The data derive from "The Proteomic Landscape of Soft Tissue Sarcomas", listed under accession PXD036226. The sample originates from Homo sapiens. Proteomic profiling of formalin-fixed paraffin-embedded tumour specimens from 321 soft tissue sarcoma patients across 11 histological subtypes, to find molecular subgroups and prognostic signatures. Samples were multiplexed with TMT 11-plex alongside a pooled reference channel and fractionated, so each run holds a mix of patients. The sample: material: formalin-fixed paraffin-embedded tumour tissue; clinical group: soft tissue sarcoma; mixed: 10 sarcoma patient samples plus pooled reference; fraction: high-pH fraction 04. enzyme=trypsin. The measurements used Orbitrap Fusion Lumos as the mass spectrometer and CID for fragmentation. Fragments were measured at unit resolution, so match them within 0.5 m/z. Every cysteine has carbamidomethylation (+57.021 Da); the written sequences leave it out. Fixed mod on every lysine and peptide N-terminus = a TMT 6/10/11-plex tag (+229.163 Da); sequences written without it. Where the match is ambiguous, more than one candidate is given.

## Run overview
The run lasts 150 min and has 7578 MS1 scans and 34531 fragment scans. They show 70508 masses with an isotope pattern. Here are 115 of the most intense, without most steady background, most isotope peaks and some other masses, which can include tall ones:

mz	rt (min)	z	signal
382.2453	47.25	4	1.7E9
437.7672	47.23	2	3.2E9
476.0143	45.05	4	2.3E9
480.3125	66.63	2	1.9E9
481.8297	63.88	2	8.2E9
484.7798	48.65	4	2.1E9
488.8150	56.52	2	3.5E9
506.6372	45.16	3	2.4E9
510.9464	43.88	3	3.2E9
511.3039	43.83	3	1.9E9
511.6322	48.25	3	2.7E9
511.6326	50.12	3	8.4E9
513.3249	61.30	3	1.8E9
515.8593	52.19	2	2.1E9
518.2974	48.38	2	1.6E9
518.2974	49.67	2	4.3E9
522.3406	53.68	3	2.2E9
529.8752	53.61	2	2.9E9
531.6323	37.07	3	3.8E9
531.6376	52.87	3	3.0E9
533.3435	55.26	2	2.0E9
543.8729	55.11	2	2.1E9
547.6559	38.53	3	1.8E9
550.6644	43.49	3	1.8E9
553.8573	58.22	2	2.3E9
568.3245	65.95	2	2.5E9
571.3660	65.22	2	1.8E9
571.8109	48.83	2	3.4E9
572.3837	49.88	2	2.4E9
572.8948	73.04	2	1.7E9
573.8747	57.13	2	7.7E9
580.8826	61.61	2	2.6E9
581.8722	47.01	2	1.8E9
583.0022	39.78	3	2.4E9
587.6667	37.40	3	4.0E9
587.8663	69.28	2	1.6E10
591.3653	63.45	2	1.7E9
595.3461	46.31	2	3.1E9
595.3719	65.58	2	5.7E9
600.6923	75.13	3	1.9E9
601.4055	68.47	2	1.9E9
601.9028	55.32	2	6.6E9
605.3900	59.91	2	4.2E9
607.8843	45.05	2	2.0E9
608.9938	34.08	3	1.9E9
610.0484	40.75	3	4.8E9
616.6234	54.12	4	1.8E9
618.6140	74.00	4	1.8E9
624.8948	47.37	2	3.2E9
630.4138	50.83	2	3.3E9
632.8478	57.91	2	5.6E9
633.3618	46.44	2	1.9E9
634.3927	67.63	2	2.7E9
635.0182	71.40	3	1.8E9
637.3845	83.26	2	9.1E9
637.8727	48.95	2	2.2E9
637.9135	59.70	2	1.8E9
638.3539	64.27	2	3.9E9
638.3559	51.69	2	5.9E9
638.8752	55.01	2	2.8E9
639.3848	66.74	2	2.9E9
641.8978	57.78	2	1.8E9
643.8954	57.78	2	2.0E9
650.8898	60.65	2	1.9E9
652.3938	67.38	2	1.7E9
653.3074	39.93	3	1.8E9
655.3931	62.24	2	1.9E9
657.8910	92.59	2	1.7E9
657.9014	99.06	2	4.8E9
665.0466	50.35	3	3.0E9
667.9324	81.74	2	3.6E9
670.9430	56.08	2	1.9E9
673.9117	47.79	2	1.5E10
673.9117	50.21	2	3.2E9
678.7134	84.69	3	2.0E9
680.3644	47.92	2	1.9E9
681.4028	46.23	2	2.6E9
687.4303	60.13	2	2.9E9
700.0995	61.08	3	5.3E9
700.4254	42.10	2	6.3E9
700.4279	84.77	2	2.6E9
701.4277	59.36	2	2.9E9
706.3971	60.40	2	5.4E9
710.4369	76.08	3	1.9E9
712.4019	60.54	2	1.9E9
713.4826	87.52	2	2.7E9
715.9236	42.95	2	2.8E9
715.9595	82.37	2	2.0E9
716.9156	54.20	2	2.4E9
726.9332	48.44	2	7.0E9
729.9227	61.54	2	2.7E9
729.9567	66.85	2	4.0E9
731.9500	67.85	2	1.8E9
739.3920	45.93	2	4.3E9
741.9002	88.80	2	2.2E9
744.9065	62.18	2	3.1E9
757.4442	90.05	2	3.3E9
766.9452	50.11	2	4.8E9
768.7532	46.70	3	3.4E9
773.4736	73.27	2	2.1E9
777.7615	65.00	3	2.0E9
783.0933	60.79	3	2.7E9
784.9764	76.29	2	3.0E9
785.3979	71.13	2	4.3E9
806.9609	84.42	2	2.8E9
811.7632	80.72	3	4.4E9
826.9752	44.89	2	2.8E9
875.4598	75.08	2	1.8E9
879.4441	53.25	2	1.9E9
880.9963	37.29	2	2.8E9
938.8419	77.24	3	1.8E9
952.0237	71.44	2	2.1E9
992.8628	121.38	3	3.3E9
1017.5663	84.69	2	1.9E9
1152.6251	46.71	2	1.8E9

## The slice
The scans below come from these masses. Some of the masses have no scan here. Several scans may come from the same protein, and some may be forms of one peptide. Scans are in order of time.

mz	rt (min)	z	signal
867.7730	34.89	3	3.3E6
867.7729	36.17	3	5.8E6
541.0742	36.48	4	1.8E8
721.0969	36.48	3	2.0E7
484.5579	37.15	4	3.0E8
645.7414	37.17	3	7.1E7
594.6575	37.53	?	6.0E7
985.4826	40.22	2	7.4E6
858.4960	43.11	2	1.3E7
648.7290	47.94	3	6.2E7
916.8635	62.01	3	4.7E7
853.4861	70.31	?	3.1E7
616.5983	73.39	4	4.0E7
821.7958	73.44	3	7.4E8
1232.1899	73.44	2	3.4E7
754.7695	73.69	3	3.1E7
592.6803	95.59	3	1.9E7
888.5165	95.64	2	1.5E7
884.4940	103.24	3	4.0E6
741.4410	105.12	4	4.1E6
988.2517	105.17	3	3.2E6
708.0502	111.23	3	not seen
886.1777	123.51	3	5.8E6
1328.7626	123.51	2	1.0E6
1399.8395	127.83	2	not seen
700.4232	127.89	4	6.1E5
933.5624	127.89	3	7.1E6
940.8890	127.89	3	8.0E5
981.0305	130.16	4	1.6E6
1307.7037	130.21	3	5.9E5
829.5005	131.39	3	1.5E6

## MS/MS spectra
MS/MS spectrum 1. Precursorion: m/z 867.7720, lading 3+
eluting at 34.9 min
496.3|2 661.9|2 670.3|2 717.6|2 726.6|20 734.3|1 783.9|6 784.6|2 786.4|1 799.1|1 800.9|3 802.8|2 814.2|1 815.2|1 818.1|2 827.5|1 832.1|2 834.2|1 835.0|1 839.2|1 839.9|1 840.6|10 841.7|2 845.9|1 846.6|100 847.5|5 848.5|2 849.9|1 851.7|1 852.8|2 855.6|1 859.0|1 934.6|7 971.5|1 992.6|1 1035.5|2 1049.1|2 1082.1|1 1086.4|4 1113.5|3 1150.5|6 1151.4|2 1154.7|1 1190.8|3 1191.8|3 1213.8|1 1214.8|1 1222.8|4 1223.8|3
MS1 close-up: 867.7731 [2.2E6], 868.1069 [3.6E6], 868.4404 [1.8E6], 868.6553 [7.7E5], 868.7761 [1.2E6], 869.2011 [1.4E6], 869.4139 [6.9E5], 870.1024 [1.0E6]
Suggested sequence: M[+15.9949]QNDTAEN[+0.9840]ETTEKEEK
Estimated probability: 98%
Competing matches: -
From: Caldesmon (CALD1, Q05682)
Marked peaks:
m/z 726.6: y8^2
m/z 934.6: y12^2
m/z 783.9: y9^2
m/z 1150.5: b8
m/z 1035.5: b7
m/z 1151.4: b8 isotope

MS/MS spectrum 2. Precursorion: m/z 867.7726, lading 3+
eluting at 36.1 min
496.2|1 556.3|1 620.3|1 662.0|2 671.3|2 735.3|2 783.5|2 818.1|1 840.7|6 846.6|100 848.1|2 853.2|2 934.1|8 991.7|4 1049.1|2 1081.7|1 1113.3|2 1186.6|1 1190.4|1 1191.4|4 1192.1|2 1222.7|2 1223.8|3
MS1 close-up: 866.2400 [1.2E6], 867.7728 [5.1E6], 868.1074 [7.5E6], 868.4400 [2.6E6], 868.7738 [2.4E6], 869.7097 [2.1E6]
Suggested sequence: M[+15.9949]QN[+0.9840]DTAENETTEKEEK
Estimated probability: 70%
Competing matches: M[+15.9949]Q[+0.9840]NDTAENETTEKEEK - 15%
From: Caldesmon (CALD1, Q05682)
Marked peaks (best match):
m/z 934.1: y12^2
m/z 848.1: y10^2

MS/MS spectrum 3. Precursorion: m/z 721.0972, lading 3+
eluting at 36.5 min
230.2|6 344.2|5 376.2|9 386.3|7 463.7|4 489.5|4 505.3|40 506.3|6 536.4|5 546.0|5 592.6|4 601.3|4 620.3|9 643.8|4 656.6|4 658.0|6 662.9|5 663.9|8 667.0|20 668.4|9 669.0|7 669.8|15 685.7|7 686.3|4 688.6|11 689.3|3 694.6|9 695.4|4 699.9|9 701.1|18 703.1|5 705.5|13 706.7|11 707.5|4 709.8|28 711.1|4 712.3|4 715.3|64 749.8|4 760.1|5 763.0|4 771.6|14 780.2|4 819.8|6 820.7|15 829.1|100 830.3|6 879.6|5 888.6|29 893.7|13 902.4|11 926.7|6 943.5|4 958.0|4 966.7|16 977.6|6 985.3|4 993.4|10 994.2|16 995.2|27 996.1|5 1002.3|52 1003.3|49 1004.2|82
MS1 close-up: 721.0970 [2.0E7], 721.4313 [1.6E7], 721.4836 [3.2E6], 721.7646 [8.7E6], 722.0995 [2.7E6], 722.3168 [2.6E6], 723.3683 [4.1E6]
Suggested sequence: RGSIGENQIKDEK
Estimated probability: 99%
Competing matches: -
From: a variant or close relative of Caldesmon (CALD1, Q05682)
Marked peaks:
m/z 829.1: b11^2
m/z 715.3: p-H2O^3
m/z 505.3: y2
m/z 888.6: y12^2
m/z 667.0: y7^2
m/z 771.6: b10^2
m/z 893.7: b12^2
m/z 620.3: y3
m/z 376.2: y1
m/z 386.3: b1
m/z 506.3: y2 isotope
m/z 977.6: y4
m/z 536.4: b8^2
m/z 760.1: y9^2
m/z 943.5: b7

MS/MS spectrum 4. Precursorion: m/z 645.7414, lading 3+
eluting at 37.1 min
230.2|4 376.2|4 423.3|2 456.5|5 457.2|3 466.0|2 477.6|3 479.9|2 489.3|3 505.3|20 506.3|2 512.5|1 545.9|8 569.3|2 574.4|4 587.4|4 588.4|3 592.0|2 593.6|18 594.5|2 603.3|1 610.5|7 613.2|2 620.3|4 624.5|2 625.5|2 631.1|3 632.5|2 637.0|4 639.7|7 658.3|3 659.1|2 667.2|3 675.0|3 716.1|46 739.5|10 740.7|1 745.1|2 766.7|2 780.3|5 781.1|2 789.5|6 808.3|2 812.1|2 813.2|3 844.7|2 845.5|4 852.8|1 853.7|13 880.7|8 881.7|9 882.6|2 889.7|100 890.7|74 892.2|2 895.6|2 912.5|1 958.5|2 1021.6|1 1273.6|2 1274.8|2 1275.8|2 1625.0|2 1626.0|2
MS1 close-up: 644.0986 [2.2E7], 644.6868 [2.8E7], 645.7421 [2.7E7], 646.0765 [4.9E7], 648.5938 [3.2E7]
Suggested sequence: KEEIKDEK
Estimated probability: 99%
Competing matches: -
From: Caldesmon (CALD1, Q05682)
Marked peaks:
m/z 716.1: b6^2
m/z 505.3: y2
m/z 545.9: y5^2
m/z 610.5: y6^2
m/z 639.7: p-H2O^3
m/z 780.3: b7^2
m/z 376.2: y1
m/z 845.5: b3
m/z 620.3: y3
m/z 587.4: b1
m/z 489.3: y4^2
m/z 675.0: y7^2
m/z 658.3: b5^2
m/z 506.3: y2 isotope

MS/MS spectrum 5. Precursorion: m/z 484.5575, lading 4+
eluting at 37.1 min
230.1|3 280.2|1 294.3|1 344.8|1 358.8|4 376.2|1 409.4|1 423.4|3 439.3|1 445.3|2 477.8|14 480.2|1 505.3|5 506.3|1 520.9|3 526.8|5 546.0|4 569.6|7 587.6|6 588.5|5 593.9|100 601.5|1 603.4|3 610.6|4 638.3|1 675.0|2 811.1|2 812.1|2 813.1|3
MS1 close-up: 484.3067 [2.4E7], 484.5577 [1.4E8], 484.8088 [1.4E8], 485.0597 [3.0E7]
The same neutral mass as scan 4, at another charge and at about the same time. The peaks in common include that scan's b1, y2, y5^2, y6^2 and y7^2.
Suggested sequence: KEEIKDEK
Estimated probability: 99%
Competing matches: -
From: Caldesmon (CALD1, Q05682)
Marked peaks:
m/z 477.8: b6^3
m/z 587.6: b1
m/z 505.3: y2
m/z 546.0: y5^2
m/z 610.6: y6^2
m/z 423.4: b3^2
m/z 603.4: y3-NH3
m/z 675.0: y7^2
m/z 506.3: y2 isotope

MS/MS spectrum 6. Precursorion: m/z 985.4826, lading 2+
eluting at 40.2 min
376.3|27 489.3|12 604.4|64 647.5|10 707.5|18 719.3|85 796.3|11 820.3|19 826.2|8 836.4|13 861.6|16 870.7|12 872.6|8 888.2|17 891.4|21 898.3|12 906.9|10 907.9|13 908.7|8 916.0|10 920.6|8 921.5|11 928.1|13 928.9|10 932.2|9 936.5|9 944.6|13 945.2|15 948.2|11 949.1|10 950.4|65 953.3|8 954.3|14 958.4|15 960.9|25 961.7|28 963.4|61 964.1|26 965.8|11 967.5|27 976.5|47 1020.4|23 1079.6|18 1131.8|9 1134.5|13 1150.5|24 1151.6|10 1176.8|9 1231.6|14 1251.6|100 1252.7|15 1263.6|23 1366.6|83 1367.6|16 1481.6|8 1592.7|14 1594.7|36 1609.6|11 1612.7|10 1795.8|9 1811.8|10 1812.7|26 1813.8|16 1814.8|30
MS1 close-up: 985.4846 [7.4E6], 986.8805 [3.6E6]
Suggested sequence: MQN[+0.9840]DTAENETTEK
Estimated probability: 98%
Competing matches: -
From: Caldesmon (CALD1, Q05682)
Marked peaks:
m/z 1251.6: y9
m/z 719.3: b4
m/z 1366.6: y10
m/z 950.4: y6
m/z 604.4: b3
m/z 976.5: p-H2O^2
m/z 1594.7: b12
m/z 376.3: y1
m/z 1150.5: y8
m/z 1263.6: b9
m/z 1020.4: b7
m/z 891.4: b6
m/z 820.3: b5
m/z 1079.6: y7
m/z 707.5: y4
m/z 1367.6: y10 isotope
m/z 1252.7: y9 isotope
m/z 1592.7: y12-NH3
m/z 836.4: y5
m/z 1134.5: b8
m/z 489.3: b2
m/z 1609.6: y12
m/z 1151.6: y8 isotope
m/z 1481.6: y11

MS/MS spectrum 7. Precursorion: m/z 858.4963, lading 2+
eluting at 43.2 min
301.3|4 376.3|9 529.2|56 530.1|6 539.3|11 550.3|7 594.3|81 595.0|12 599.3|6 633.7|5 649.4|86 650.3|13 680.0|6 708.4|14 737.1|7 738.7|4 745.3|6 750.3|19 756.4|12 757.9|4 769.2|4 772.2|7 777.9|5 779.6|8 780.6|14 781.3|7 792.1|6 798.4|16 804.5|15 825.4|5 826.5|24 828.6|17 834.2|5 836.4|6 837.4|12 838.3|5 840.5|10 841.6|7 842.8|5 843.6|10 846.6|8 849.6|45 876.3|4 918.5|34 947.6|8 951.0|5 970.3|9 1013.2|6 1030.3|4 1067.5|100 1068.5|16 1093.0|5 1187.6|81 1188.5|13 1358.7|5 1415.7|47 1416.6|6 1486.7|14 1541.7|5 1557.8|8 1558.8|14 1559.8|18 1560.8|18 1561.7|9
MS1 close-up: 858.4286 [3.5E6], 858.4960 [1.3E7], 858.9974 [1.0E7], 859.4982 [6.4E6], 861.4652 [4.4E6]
Suggested sequence: PSDLRPGDVSSK
Estimated probability: 80%
Competing matches: something else - 20%
From: Caldesmon (CALD1, Q05682), if the peptide is right
Marked peaks:
m/z 1067.5: b8
m/z 649.4: y4
m/z 594.3: y9^2
m/z 1187.6: y9
m/z 529.2: b3
m/z 849.6: p-H2O^2
m/z 918.5: y7
m/z 1068.5: b8 isotope
m/z 798.4: b5
m/z 1188.5: y9 isotope
m/z 650.3: y4 isotope
m/z 376.3: y1
m/z 550.3: y3
m/z 781.3: b5-NH3
m/z 530.1: b3 isotope

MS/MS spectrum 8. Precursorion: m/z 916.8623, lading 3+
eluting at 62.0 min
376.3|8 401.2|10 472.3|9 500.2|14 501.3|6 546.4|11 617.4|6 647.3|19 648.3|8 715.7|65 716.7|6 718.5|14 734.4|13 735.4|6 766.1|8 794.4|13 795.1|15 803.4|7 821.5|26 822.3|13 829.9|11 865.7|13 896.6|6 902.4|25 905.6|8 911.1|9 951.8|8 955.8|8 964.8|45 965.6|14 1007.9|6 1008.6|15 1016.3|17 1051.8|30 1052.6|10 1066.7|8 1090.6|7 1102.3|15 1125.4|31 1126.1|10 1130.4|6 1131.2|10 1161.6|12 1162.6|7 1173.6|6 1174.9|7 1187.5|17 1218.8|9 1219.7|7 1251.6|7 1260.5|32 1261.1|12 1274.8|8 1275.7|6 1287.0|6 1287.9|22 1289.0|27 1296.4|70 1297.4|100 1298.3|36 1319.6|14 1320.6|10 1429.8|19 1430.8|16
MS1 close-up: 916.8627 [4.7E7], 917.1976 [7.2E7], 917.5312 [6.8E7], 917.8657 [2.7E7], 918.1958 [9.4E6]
Suggested sequence: unassigned

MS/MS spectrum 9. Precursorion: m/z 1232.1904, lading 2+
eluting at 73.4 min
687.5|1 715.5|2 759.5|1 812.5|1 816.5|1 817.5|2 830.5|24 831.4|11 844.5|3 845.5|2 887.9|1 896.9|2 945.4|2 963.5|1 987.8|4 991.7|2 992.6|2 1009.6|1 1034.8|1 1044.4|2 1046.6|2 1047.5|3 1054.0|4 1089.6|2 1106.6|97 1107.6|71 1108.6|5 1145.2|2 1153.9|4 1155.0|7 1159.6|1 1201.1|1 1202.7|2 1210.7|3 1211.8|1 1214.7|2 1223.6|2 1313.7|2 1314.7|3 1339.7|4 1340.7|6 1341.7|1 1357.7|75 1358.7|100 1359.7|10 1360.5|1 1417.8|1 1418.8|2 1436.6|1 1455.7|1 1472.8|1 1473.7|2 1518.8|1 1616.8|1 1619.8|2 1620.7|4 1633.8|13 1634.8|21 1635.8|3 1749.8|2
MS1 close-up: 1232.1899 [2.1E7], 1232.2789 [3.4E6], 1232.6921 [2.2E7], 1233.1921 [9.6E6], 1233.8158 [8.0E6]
Suggested sequence: QKEFDPTITDASLSLPSR
Estimated probability: 99%
Competing matches: -
From: Caldesmon (CALD1, Q05682)
Marked peaks:
m/z 1106.6: b5
m/z 1357.7: y13
m/z 1107.6: b5 isotope
m/z 830.5: y8
m/z 1633.8: b10
m/z 831.4: y8 isotope
m/z 1340.7: y13-NH3
m/z 1339.7: y13-H2O
m/z 1054.0: y17^2
m/z 844.5: b3
m/z 945.4: y9
m/z 1046.6: y10
m/z 991.7: b4
m/z 1089.6: b5-NH3
m/z 715.5: b2
m/z 1619.8: y15
m/z 845.5: b3 isotope
m/z 1341.7: y13-NH3 isotope
m/z 1518.8: b9

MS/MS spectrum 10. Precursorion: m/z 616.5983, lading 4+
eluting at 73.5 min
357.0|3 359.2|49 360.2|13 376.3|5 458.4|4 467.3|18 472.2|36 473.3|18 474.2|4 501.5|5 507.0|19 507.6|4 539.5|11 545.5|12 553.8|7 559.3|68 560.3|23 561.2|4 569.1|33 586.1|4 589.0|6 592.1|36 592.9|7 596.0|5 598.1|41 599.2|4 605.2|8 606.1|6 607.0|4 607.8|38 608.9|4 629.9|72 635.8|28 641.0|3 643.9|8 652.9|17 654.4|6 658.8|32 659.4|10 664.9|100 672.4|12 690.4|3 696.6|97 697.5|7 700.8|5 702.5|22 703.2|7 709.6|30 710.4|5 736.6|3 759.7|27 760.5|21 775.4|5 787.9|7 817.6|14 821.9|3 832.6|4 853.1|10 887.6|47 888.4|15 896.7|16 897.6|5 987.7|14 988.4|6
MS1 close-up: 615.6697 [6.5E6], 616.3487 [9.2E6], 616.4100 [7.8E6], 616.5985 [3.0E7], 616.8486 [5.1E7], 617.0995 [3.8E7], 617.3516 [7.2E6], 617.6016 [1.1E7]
Suggested sequence: QKEFDPTITDASLSLPSR
Estimated probability: 99%
Competing matches: -
From: Caldesmon (CALD1, Q05682)
Marked peaks:
m/z 559.3: y5
m/z 359.2: y3
m/z 887.6: b12-H2O^2
m/z 472.2: y4
m/z 709.6: b8^2
m/z 759.7: y7 or b9^2
m/z 560.3: y5 isotope
m/z 652.9: b7^2
m/z 896.7: b12^2
m/z 817.6: b10^2
m/z 987.7: b14-H2O^2
m/z 360.2: y3 isotope
m/z 672.4: y6
m/z 853.1: b11^2
m/z 654.4: y6-H2O

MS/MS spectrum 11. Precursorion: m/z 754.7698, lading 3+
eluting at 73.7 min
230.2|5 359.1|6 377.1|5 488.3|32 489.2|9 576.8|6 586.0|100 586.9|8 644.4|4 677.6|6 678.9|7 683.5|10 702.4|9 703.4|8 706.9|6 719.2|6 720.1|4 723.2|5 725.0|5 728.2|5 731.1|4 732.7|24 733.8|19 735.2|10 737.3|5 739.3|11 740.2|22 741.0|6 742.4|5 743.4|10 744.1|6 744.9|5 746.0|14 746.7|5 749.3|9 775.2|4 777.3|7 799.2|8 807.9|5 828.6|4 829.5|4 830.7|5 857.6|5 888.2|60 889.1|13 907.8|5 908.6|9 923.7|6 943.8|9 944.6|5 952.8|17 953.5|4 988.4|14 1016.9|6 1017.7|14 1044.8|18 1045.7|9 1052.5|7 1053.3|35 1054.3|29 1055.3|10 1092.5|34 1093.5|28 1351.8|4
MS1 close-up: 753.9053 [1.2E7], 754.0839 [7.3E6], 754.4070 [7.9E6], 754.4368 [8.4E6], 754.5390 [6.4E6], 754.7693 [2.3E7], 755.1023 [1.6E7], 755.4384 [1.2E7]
Suggested sequence: unknown

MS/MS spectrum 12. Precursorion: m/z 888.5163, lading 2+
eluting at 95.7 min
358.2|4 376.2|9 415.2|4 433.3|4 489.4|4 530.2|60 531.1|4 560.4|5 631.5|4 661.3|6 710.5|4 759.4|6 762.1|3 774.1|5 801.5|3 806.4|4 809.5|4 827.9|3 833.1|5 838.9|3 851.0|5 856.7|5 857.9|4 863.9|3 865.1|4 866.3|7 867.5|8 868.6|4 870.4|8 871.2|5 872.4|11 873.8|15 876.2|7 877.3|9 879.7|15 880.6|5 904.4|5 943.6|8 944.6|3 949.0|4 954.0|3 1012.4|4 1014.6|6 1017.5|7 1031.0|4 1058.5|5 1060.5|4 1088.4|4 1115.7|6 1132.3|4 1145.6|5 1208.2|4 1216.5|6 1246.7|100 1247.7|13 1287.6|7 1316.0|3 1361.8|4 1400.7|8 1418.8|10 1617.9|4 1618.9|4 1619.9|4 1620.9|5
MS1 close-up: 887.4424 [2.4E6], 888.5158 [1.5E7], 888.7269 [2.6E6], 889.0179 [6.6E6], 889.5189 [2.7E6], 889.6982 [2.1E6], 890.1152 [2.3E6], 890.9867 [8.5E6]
Suggested sequence: QGN[+0.9840]MTAALQAALK
Estimated probability: 99%
Competing matches: -
From: Actin-related protein 2/3 complex subunit 5 (ARPC5, O15511)
Marked peaks:
m/z 1246.7: y10
m/z 530.2: b3
m/z 879.7: p-H2O^2
m/z 1247.7: y10 isotope
m/z 872.4: y6
m/z 1418.8: y12
m/z 376.2: y1
m/z 1400.7: b12
m/z 943.6: y7
m/z 1287.6: b11
m/z 1017.5: b8
m/z 759.4: y5
m/z 1014.6: y8
m/z 1115.7: y9
m/z 661.3: b4
m/z 1216.5: b10
m/z 904.4: b7
m/z 560.4: y3
m/z 1145.6: b9
m/z 631.5: y4
m/z 489.4: y2
m/z 531.1: b3 isotope
m/z 1361.8: y11
m/z 415.2: b2
m/z 944.6: y7 isotope

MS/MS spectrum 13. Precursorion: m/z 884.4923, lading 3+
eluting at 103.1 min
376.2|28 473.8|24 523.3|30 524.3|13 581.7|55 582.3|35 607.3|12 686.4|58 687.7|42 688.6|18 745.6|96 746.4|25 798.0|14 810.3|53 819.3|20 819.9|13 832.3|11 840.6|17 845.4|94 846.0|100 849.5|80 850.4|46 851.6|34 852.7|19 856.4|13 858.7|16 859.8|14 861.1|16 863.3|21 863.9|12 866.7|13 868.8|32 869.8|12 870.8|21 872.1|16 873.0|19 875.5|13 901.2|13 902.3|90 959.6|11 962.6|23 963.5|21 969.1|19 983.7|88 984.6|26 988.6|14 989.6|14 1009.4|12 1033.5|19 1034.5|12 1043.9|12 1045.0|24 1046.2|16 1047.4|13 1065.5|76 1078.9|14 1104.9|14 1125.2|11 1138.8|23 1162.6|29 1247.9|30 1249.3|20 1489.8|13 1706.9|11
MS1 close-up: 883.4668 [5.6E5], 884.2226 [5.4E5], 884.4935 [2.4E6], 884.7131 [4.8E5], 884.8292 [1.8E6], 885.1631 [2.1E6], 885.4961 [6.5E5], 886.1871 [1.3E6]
Suggested sequence: unidentified

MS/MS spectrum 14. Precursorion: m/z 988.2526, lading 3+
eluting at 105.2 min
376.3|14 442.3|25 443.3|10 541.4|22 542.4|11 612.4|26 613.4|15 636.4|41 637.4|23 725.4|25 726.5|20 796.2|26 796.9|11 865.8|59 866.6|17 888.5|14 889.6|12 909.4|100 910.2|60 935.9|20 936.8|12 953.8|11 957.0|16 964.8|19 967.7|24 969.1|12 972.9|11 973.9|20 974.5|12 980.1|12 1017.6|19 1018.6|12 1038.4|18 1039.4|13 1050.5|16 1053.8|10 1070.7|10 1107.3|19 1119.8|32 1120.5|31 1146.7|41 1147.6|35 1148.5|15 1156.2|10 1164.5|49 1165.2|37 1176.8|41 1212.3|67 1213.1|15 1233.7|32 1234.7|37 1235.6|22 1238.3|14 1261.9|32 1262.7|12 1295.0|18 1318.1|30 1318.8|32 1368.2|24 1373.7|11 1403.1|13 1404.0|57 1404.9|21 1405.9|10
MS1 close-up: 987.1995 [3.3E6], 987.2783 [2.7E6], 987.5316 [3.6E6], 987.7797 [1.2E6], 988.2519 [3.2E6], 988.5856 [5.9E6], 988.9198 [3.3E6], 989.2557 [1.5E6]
Suggested sequence: VLVALYEEPEKPNSALDFLK
Estimated probability: 99%
Competing matches: -
From: c-Myc-binding protein (MYCBP, Q99417)
Marked peaks:
m/z 909.4: y12^2
m/z 865.8: b11^2
m/z 1164.5: b17^2
m/z 636.4: y3
m/z 1146.7: b8
m/z 1147.6: b8 isotope
m/z 1119.8: y15^2
m/z 1233.7: y9
m/z 1318.1: y19^2
m/z 612.4: b4
m/z 796.2: y10^2
m/z 725.4: b5
m/z 442.3: b2
m/z 541.4: b3
m/z 973.9: y13^2
m/z 1017.6: b7
m/z 1038.4: y14^2
m/z 888.5: b6
m/z 376.3: y1
m/z 1018.6: b7 isotope
m/z 443.3: b2 isotope

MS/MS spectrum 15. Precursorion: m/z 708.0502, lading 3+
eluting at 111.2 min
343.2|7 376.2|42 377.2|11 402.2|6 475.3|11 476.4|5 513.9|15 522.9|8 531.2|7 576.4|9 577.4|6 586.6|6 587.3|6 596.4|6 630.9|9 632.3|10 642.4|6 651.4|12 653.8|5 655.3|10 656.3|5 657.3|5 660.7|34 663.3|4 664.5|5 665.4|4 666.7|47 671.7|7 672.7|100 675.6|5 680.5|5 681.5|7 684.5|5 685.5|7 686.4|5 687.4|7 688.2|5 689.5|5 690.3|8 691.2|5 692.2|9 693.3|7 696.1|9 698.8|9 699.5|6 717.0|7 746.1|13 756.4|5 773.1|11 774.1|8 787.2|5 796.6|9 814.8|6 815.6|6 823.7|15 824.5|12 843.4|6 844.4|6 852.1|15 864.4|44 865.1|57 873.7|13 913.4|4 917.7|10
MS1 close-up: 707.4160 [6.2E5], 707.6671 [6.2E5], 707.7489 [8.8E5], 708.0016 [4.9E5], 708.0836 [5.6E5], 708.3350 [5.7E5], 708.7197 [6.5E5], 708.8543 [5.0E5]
Suggested sequence: NVQICSIFDIATELNR
Estimated probability: 90%
Competing matches: -
From: Lipoamide acyltransferase component of branched-chain alpha-keto acid dehydrogenase complex, mitochondrial (DBT, P11182)
Marked peaks:
m/z 852.1: b13-H2O^2
m/z 746.1: b11^2
m/z 917.7: b14^2
m/z 632.3: y5
m/z 630.9: y11-H2O^2
m/z 796.6: b12^2
m/z 402.2: y3
m/z 684.5: b4

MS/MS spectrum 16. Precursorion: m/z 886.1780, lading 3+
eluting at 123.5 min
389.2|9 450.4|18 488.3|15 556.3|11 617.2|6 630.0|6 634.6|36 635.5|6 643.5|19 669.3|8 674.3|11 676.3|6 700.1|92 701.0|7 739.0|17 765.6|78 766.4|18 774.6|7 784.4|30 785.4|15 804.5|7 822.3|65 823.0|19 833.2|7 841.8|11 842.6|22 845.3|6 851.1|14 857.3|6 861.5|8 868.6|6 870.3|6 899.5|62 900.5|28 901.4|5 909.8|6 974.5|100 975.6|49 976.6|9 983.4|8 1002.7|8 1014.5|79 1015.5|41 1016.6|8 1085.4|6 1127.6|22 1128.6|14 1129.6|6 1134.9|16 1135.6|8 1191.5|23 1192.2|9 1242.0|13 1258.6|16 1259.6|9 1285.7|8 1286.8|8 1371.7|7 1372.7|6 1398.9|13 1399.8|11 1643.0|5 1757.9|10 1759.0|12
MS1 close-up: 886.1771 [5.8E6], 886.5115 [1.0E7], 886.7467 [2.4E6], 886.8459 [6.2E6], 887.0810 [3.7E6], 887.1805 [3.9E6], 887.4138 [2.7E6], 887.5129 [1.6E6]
Suggested sequence: LYGIQGIPTLIMLDPQGEVITR
Estimated probability: 99%
Competing matches: -
From: Nucleoredoxin (NXN, Q6DKJ4)
Marked peaks:
m/z 974.5: b7
m/z 700.1: b11^2
m/z 1014.5: y9
m/z 765.6: b12^2
m/z 822.3: b13^2
m/z 899.5: y8
m/z 975.6: b7 isotope
m/z 1015.5: y9 isotope
m/z 784.4: y7-H2O or y14-H2O^2
m/z 900.5: y8 isotope
m/z 1191.5: b20^2
m/z 1127.6: y10
m/z 643.5: b10^2
m/z 450.4: y8^2
m/z 1258.6: y11
m/z 1134.9: b19^2
m/z 488.3: y4
m/z 1128.6: y10 isotope
m/z 1242.0: b21^2
m/z 1398.9: b11
m/z 1759.0: b14 isotope
m/z 841.8: y15^2
m/z 674.3: y6
m/z 1399.8: b11 isotope
m/z 1757.9: b14
m/z 1259.6: y11 isotope
m/z 389.2: y3
m/z 1285.7: b10
m/z 861.5: b6
m/z 1286.8: b10 isotope
m/z 1371.7: y12
m/z 804.5: b5
m/z 1372.7: y12 isotope
m/z 630.0: y11^2
m/z 1085.4: b18^2
m/z 676.3: b4
m/z 617.2: y5
m/z 1643.0: b13

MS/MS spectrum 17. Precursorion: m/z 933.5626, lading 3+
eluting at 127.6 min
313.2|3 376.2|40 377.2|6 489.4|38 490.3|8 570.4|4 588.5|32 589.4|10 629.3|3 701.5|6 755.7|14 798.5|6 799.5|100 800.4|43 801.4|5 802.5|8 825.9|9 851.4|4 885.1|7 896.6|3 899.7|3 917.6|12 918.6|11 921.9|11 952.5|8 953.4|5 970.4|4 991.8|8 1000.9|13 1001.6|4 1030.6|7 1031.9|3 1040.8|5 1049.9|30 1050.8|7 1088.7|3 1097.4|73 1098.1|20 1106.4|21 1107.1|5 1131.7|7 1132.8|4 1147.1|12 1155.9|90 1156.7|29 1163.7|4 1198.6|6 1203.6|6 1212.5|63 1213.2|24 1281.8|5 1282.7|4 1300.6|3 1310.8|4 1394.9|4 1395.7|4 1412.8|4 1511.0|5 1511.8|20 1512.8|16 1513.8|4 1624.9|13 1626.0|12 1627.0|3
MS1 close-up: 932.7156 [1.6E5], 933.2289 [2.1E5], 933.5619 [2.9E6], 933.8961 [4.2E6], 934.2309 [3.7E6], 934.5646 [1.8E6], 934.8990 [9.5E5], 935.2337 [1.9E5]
Suggested sequence: NALTGLPPGLFQASATLDTLVLK
Estimated probability: 99%
Competing matches: -
From: Leucine-rich alpha-2-glycoprotein (LRG1, P02750)
Marked peaks:
m/z 799.5: b6 or b14^2
m/z 1155.9: b21^2
m/z 1097.4: b20-H2O^2
m/z 1212.5: b22^2
m/z 376.2: y1
m/z 489.4: y2
m/z 588.5: y3
m/z 1049.9: b19^2
m/z 1106.4: b20^2
m/z 755.7: b13^2
m/z 1000.9: y17^2
m/z 917.6: y6
m/z 589.4: y3 isotope
m/z 825.9: b15-H2O^2 or b15-NH3^2
m/z 991.8: y17-H2O^2
m/z 490.3: y2 isotope
m/z 802.5: y5
m/z 1131.7: y8
m/z 885.1: b16^2
m/z 1030.6: y7
m/z 377.2: y1 isotope
m/z 701.5: y4
m/z 1040.8: b19-H2O^2
m/z 1310.8: b11
m/z 570.4: y3-H2O
m/z 1132.8: y8 isotope
m/z 1163.7: b10
m/z 629.3: b4
m/z 896.6: b7

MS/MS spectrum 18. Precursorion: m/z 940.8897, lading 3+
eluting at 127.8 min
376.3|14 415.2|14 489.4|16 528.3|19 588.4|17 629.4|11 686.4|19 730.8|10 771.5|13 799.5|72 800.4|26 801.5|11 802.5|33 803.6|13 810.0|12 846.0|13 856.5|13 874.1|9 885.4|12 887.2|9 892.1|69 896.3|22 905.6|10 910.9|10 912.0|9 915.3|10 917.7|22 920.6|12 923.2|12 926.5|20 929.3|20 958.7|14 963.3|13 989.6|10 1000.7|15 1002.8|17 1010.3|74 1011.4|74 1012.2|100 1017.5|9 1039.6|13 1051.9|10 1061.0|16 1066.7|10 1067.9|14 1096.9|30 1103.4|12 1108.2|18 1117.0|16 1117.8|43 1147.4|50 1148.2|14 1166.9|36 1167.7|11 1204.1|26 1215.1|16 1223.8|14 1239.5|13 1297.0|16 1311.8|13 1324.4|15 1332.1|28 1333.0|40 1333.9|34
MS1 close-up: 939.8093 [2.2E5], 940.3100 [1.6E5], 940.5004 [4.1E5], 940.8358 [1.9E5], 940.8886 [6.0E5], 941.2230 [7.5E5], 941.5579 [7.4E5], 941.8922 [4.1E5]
Compared with scan 17, the neutral mass is about 21.98 Da heavier. The peaks in common include scan 17's b4, y1, y2, y3 and y5. Shifted by that mass, divided by the ion's charge: that scan's b21^2 to 1166.9, y17^2 to 1011.4.
Suggested sequence: NALTGLPPGLFQASATLDTLVLK and a sodium ion in place of a proton (+21.982 Da), position not fixed by the fragments
Estimated probability: 90%
Competing matches: -
From: Leucine-rich alpha-2-glycoprotein (LRG1, P02750)
Marked peaks:
m/z 1011.4: y17^2
m/z 1010.3: b18^2
m/z 799.5: b6
m/z 1147.4: y20^2
m/z 1166.9: b21^2
m/z 802.5: y5
m/z 1096.9: y19^2
m/z 800.4: b6 isotope
m/z 686.4: b5
m/z 528.3: b3
m/z 1108.2: b20-H2O^2
m/z 588.4: y3
m/z 489.4: y2
m/z 376.3: y1
m/z 415.2: b2
m/z 771.5: a6
m/z 963.3: y16^2
m/z 1239.5: y22^2
m/z 803.6: y5 isotope
m/z 1311.8: y10
m/z 629.4: b4

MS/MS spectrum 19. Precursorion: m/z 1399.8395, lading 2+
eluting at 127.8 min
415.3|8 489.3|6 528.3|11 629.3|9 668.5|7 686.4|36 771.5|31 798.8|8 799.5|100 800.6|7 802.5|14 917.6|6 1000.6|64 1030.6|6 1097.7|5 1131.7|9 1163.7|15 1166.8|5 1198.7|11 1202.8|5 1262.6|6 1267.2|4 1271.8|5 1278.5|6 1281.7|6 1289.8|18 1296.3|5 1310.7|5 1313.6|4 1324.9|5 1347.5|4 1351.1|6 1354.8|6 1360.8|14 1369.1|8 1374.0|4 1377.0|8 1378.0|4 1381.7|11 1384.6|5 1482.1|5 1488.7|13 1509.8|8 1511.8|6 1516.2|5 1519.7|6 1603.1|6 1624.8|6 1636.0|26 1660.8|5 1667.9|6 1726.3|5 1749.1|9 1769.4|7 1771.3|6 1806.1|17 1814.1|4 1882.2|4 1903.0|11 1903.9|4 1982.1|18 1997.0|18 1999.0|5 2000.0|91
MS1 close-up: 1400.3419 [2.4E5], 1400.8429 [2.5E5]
The same neutral mass as scan 17, in a different charge state and at about the same time. Recurring here: scan 17's b10, b11, y2, y5, y6, y7, y8 and y17^2.
Suggested sequence: NALTGLPPGLFQASATLDTLVLK
Estimated probability: 99%
Competing matches: -
From: Leucine-rich alpha-2-glycoprotein (LRG1, P02750)
Marked peaks:
m/z 799.5: b6
m/z 2000.0: y17
m/z 1000.6: y17^2
m/z 686.4: b5
m/z 771.5: a6
m/z 1636.0: y13
m/z 1997.0: b18
m/z 1289.8: y10
m/z 1982.1: y17-H2O
m/z 1806.1: y15
m/z 1163.7: b10
m/z 1360.8: y11
m/z 802.5: y5
m/z 1488.7: y12
m/z 528.3: b3
m/z 1903.0: y16
m/z 629.3: b4
m/z 1749.1: y14
m/z 1131.7: y8
m/z 415.3: b2
m/z 1509.8: b13
m/z 800.6: b6 isotope
m/z 668.5: b5-H2O
m/z 1030.6: y7
m/z 1667.9: b15
m/z 917.6: y6
m/z 489.3: y2
m/z 1271.8: y10-H2O
m/z 1202.8: y9
m/z 1310.7: b11
m/z 1882.2: b17
m/z 1903.9: y16 isotope

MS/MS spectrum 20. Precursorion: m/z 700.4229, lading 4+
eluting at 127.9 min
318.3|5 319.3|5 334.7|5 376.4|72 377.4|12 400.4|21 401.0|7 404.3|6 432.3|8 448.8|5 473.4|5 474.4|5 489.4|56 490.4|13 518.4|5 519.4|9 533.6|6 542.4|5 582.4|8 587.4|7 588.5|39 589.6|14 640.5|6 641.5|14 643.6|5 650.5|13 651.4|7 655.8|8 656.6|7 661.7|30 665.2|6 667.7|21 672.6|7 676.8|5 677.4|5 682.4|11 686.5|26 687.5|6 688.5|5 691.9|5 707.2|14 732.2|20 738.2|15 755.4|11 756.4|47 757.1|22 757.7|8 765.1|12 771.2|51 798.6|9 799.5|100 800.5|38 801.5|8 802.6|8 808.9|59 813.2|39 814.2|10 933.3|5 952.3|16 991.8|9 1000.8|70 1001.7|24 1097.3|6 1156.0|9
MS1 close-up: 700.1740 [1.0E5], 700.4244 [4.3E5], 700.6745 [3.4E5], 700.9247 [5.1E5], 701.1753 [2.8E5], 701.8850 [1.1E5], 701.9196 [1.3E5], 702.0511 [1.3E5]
Same neutral mass as scan 19, in a different charge state and at about the same time. Shared peaks include scan 19's b5, b6, y2, y5 and y17^2.
Suggested sequence: NALTGLPPGLFQASATLDTLVLK
Estimated probability: 90%
Competing matches: -
From: Leucine-rich alpha-2-glycoprotein (LRG1, P02750)
Marked peaks:
m/z 799.5: b6
m/z 376.4: y1
m/z 1000.8: y17^2
m/z 489.4: y2
m/z 588.5: y3
m/z 800.5: b6 isotope
m/z 686.5: b5
m/z 400.4: b6^2
m/z 952.3: y16^2
m/z 589.6: y3 isotope
m/z 490.4: y2 isotope
m/z 377.4: y1 isotope
m/z 755.4: b13^2
m/z 1156.0: b21^2
m/z 991.8: y17-H2O^2
m/z 802.6: y5
m/z 655.8: b11^2
m/z 687.5: b5 isotope
m/z 1097.3: b20-H2O^2

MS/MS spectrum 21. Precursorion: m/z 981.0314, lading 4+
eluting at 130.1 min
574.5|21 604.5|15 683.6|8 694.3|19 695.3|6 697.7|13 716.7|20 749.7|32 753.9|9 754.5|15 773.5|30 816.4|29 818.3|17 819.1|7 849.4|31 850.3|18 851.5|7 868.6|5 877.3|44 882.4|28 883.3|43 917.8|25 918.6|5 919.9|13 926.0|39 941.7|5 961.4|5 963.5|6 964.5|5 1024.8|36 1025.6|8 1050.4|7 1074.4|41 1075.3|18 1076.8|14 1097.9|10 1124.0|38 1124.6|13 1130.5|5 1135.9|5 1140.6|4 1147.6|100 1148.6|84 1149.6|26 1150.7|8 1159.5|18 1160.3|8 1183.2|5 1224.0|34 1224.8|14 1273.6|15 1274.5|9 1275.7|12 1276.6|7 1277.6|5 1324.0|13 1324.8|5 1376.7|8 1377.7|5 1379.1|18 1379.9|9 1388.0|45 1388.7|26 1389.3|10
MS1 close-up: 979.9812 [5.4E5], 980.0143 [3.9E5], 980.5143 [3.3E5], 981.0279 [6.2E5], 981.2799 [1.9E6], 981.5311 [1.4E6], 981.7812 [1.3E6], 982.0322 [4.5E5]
Suggested sequence: LIHEQDLEWLQQADVVVAEVTQPSLGVGYELGR
Estimated probability: 99%
Competing matches: -
From: 5-hydroxymethyl-dUMP N-hydrolase (DNPH1, O43598)
Marked peaks:
m/z 1147.6: y11
m/z 1148.6: y11 isotope
m/z 1388.0: b22^2
m/z 1074.4: b16^2
m/z 1124.0: b17^2
m/z 1024.8: b15^2
m/z 1224.0: b19^2
m/z 917.8: b13^2
m/z 574.5: y11^2
m/z 694.3: y6
m/z 1159.5: b18^2
m/z 1273.6: b20^2
m/z 604.5: b8^2
m/z 697.7: b9^2
m/z 1324.0: b21^2
m/z 1275.7: y12
m/z 753.9: b10^2
m/z 1376.7: y13
m/z 1276.6: y12 isotope
m/z 963.5: y9
m/z 695.3: y6 isotope
m/z 1377.7: y13 isotope
m/z 1130.5: y11-NH3

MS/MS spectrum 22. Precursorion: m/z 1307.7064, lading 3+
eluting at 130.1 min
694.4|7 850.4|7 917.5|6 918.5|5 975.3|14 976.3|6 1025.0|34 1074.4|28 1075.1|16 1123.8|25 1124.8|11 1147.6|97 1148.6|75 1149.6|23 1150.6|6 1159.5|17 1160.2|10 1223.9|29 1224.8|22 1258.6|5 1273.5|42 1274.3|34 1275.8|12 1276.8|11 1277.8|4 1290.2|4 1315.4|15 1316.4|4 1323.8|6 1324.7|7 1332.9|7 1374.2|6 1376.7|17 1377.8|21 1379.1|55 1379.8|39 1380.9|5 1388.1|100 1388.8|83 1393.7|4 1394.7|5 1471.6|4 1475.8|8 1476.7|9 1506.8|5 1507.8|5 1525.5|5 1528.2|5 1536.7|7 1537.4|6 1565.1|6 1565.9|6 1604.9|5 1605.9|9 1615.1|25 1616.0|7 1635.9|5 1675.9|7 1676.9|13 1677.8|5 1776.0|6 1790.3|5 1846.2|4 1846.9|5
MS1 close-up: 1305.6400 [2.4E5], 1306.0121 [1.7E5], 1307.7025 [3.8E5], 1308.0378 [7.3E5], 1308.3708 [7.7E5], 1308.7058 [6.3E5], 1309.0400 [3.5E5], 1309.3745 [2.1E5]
The same neutral mass as scan 21, in a different charge state and at about the same time. Shared peaks include scan 21's b19^2, b20^2, b21^2, b22^2, y6, y11, y12 and y13.
Suggested sequence: LIHEQDLEWLQQADVVVAEVTQPSLGVGYELGR
Estimated probability: 99%
Competing matches: -
From: 5-hydroxymethyl-dUMP N-hydrolase (DNPH1, O43598)
Marked peaks:
m/z 1388.1: b22^2
m/z 1147.6: y11
m/z 1148.6: y11 isotope
m/z 1273.5: b20^2
m/z 1223.9: b19^2
m/z 1074.4: b16^2
m/z 1123.8: b17^2
m/z 1376.7: y13
m/z 1159.5: b18^2
m/z 975.3: b14^2
m/z 1275.8: y12
m/z 1276.8: y12 isotope
m/z 1476.7: y14 isotope
m/z 1475.8: y14
m/z 694.4: y6
m/z 1675.9: y16
m/z 1323.8: b21^2
m/z 1565.1: b26^2
m/z 917.5: b13^2
m/z 1604.9: y15
m/z 1507.8: b10 isotope
m/z 1790.3: y32^2
m/z 1258.6: y12-NH3
m/z 1506.8: b10
m/z 1394.7: b9 isotope
m/z 1393.7: b9

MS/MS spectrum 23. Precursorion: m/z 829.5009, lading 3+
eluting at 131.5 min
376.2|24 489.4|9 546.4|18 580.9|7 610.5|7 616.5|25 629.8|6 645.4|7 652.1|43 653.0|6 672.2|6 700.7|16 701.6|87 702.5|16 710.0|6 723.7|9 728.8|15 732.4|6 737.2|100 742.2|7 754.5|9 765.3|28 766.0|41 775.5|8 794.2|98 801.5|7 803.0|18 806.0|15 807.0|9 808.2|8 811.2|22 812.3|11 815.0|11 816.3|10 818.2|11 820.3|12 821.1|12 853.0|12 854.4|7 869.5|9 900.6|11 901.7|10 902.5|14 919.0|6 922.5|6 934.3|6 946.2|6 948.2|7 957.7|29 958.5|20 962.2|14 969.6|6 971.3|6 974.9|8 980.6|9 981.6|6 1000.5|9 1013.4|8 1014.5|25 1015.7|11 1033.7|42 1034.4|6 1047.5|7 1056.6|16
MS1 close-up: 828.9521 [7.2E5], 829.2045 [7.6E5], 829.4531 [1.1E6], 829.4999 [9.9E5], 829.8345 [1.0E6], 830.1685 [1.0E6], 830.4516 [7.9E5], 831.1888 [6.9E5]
Suggested sequence: LVQ[+0.9840]IEYALAAVAGGAPSVGIK
Estimated probability: 70%
Competing matches: something else - 30%
From: Proteasome subunit alpha type-2 (PSMA2, P25787), if the peptide is right
Marked peaks:
m/z 737.2: b12^2
m/z 794.2: b14^2
m/z 701.6: b11^2
m/z 652.1: b10^2
m/z 957.7: y8
m/z 765.3: b13^2
m/z 1014.5: y9
m/z 376.2: y1
m/z 546.4: y3
m/z 1056.6: b20^2
m/z 962.2: b18-H2O^2
m/z 902.5: y17^2
m/z 900.6: y7
m/z 1015.7: y9 isotope
m/z 489.4: y2
m/z 645.4: y4
m/z 1047.5: b7
m/z 971.3: b18^2
m/z 732.4: y5

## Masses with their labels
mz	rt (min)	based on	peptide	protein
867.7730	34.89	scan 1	M[+15.9949]QNDTAEN[+0.9840]ETTEKEEK	CALD1
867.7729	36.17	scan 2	M[+15.9949]QN[+0.9840]DTAENETTEKEEK (site uncertain)	CALD1
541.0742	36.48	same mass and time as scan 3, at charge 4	RGSIGENQIKDEK	a variant or close relative of CALD1
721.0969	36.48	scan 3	RGSIGENQIKDEK	a variant or close relative of CALD1
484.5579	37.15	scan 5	KEEIKDEK	CALD1
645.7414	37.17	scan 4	KEEIKDEK	CALD1
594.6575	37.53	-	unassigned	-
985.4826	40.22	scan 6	MQN[+0.9840]DTAENETTEK	CALD1
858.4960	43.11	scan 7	PSDLRPGDVSSK (uncertain)	CALD1, if the peptide is right
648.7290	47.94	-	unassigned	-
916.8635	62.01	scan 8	unassigned	-
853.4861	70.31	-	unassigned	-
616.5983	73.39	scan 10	QKEFDPTITDASLSLPSR	CALD1
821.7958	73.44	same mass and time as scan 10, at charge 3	QKEFDPTITDASLSLPSR	CALD1
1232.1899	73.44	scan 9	QKEFDPTITDASLSLPSR	CALD1
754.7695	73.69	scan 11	unassigned	-
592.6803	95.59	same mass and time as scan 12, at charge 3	QGN[+0.9840]MTAALQAALK	ARPC5
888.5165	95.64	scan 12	QGN[+0.9840]MTAALQAALK	ARPC5
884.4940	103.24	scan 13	unassigned	-
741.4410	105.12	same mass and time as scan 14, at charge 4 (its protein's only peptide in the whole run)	VLVALYEEPEKPNSALDFLK	MYCBP (rests on one peptide)
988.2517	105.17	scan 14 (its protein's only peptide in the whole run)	VLVALYEEPEKPNSALDFLK	MYCBP (rests on one peptide)
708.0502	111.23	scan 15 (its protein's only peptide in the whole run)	NVQICSIFDIATELNR	DBT (rests on one peptide)
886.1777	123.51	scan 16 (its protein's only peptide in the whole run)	LYGIQGIPTLIMLDPQGEVITR	NXN (rests on one peptide)
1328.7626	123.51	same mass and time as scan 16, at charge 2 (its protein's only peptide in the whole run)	LYGIQGIPTLIMLDPQGEVITR	NXN (rests on one peptide)
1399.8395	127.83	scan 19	NALTGLPPGLFQASATLDTLVLK	LRG1
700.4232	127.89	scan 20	NALTGLPPGLFQASATLDTLVLK	LRG1
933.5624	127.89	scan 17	NALTGLPPGLFQASATLDTLVLK	LRG1
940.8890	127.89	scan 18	NALTGLPPGLFQASATLDTLVLK with a sodium ion in place of a proton (+21.982 Da); the site is not settled	LRG1
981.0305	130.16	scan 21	LIHEQDLEWLQQADVVVAEVTQPSLGVGYELGR	DNPH1
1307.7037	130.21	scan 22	LIHEQDLEWLQQADVVVAEVTQPSLGVGYELGR	DNPH1
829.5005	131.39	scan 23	LVQ[+0.9840]IEYALAAVAGGAPSVGIK (uncertain)	PSMA2, if the peptide is right

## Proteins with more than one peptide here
- Scans 1, 2, 3, 4, 5, 6, 9 and 10: 5 peptides of Caldesmon (CALD1, Q05682) or of its close relatives. Scan 7 may belong here too.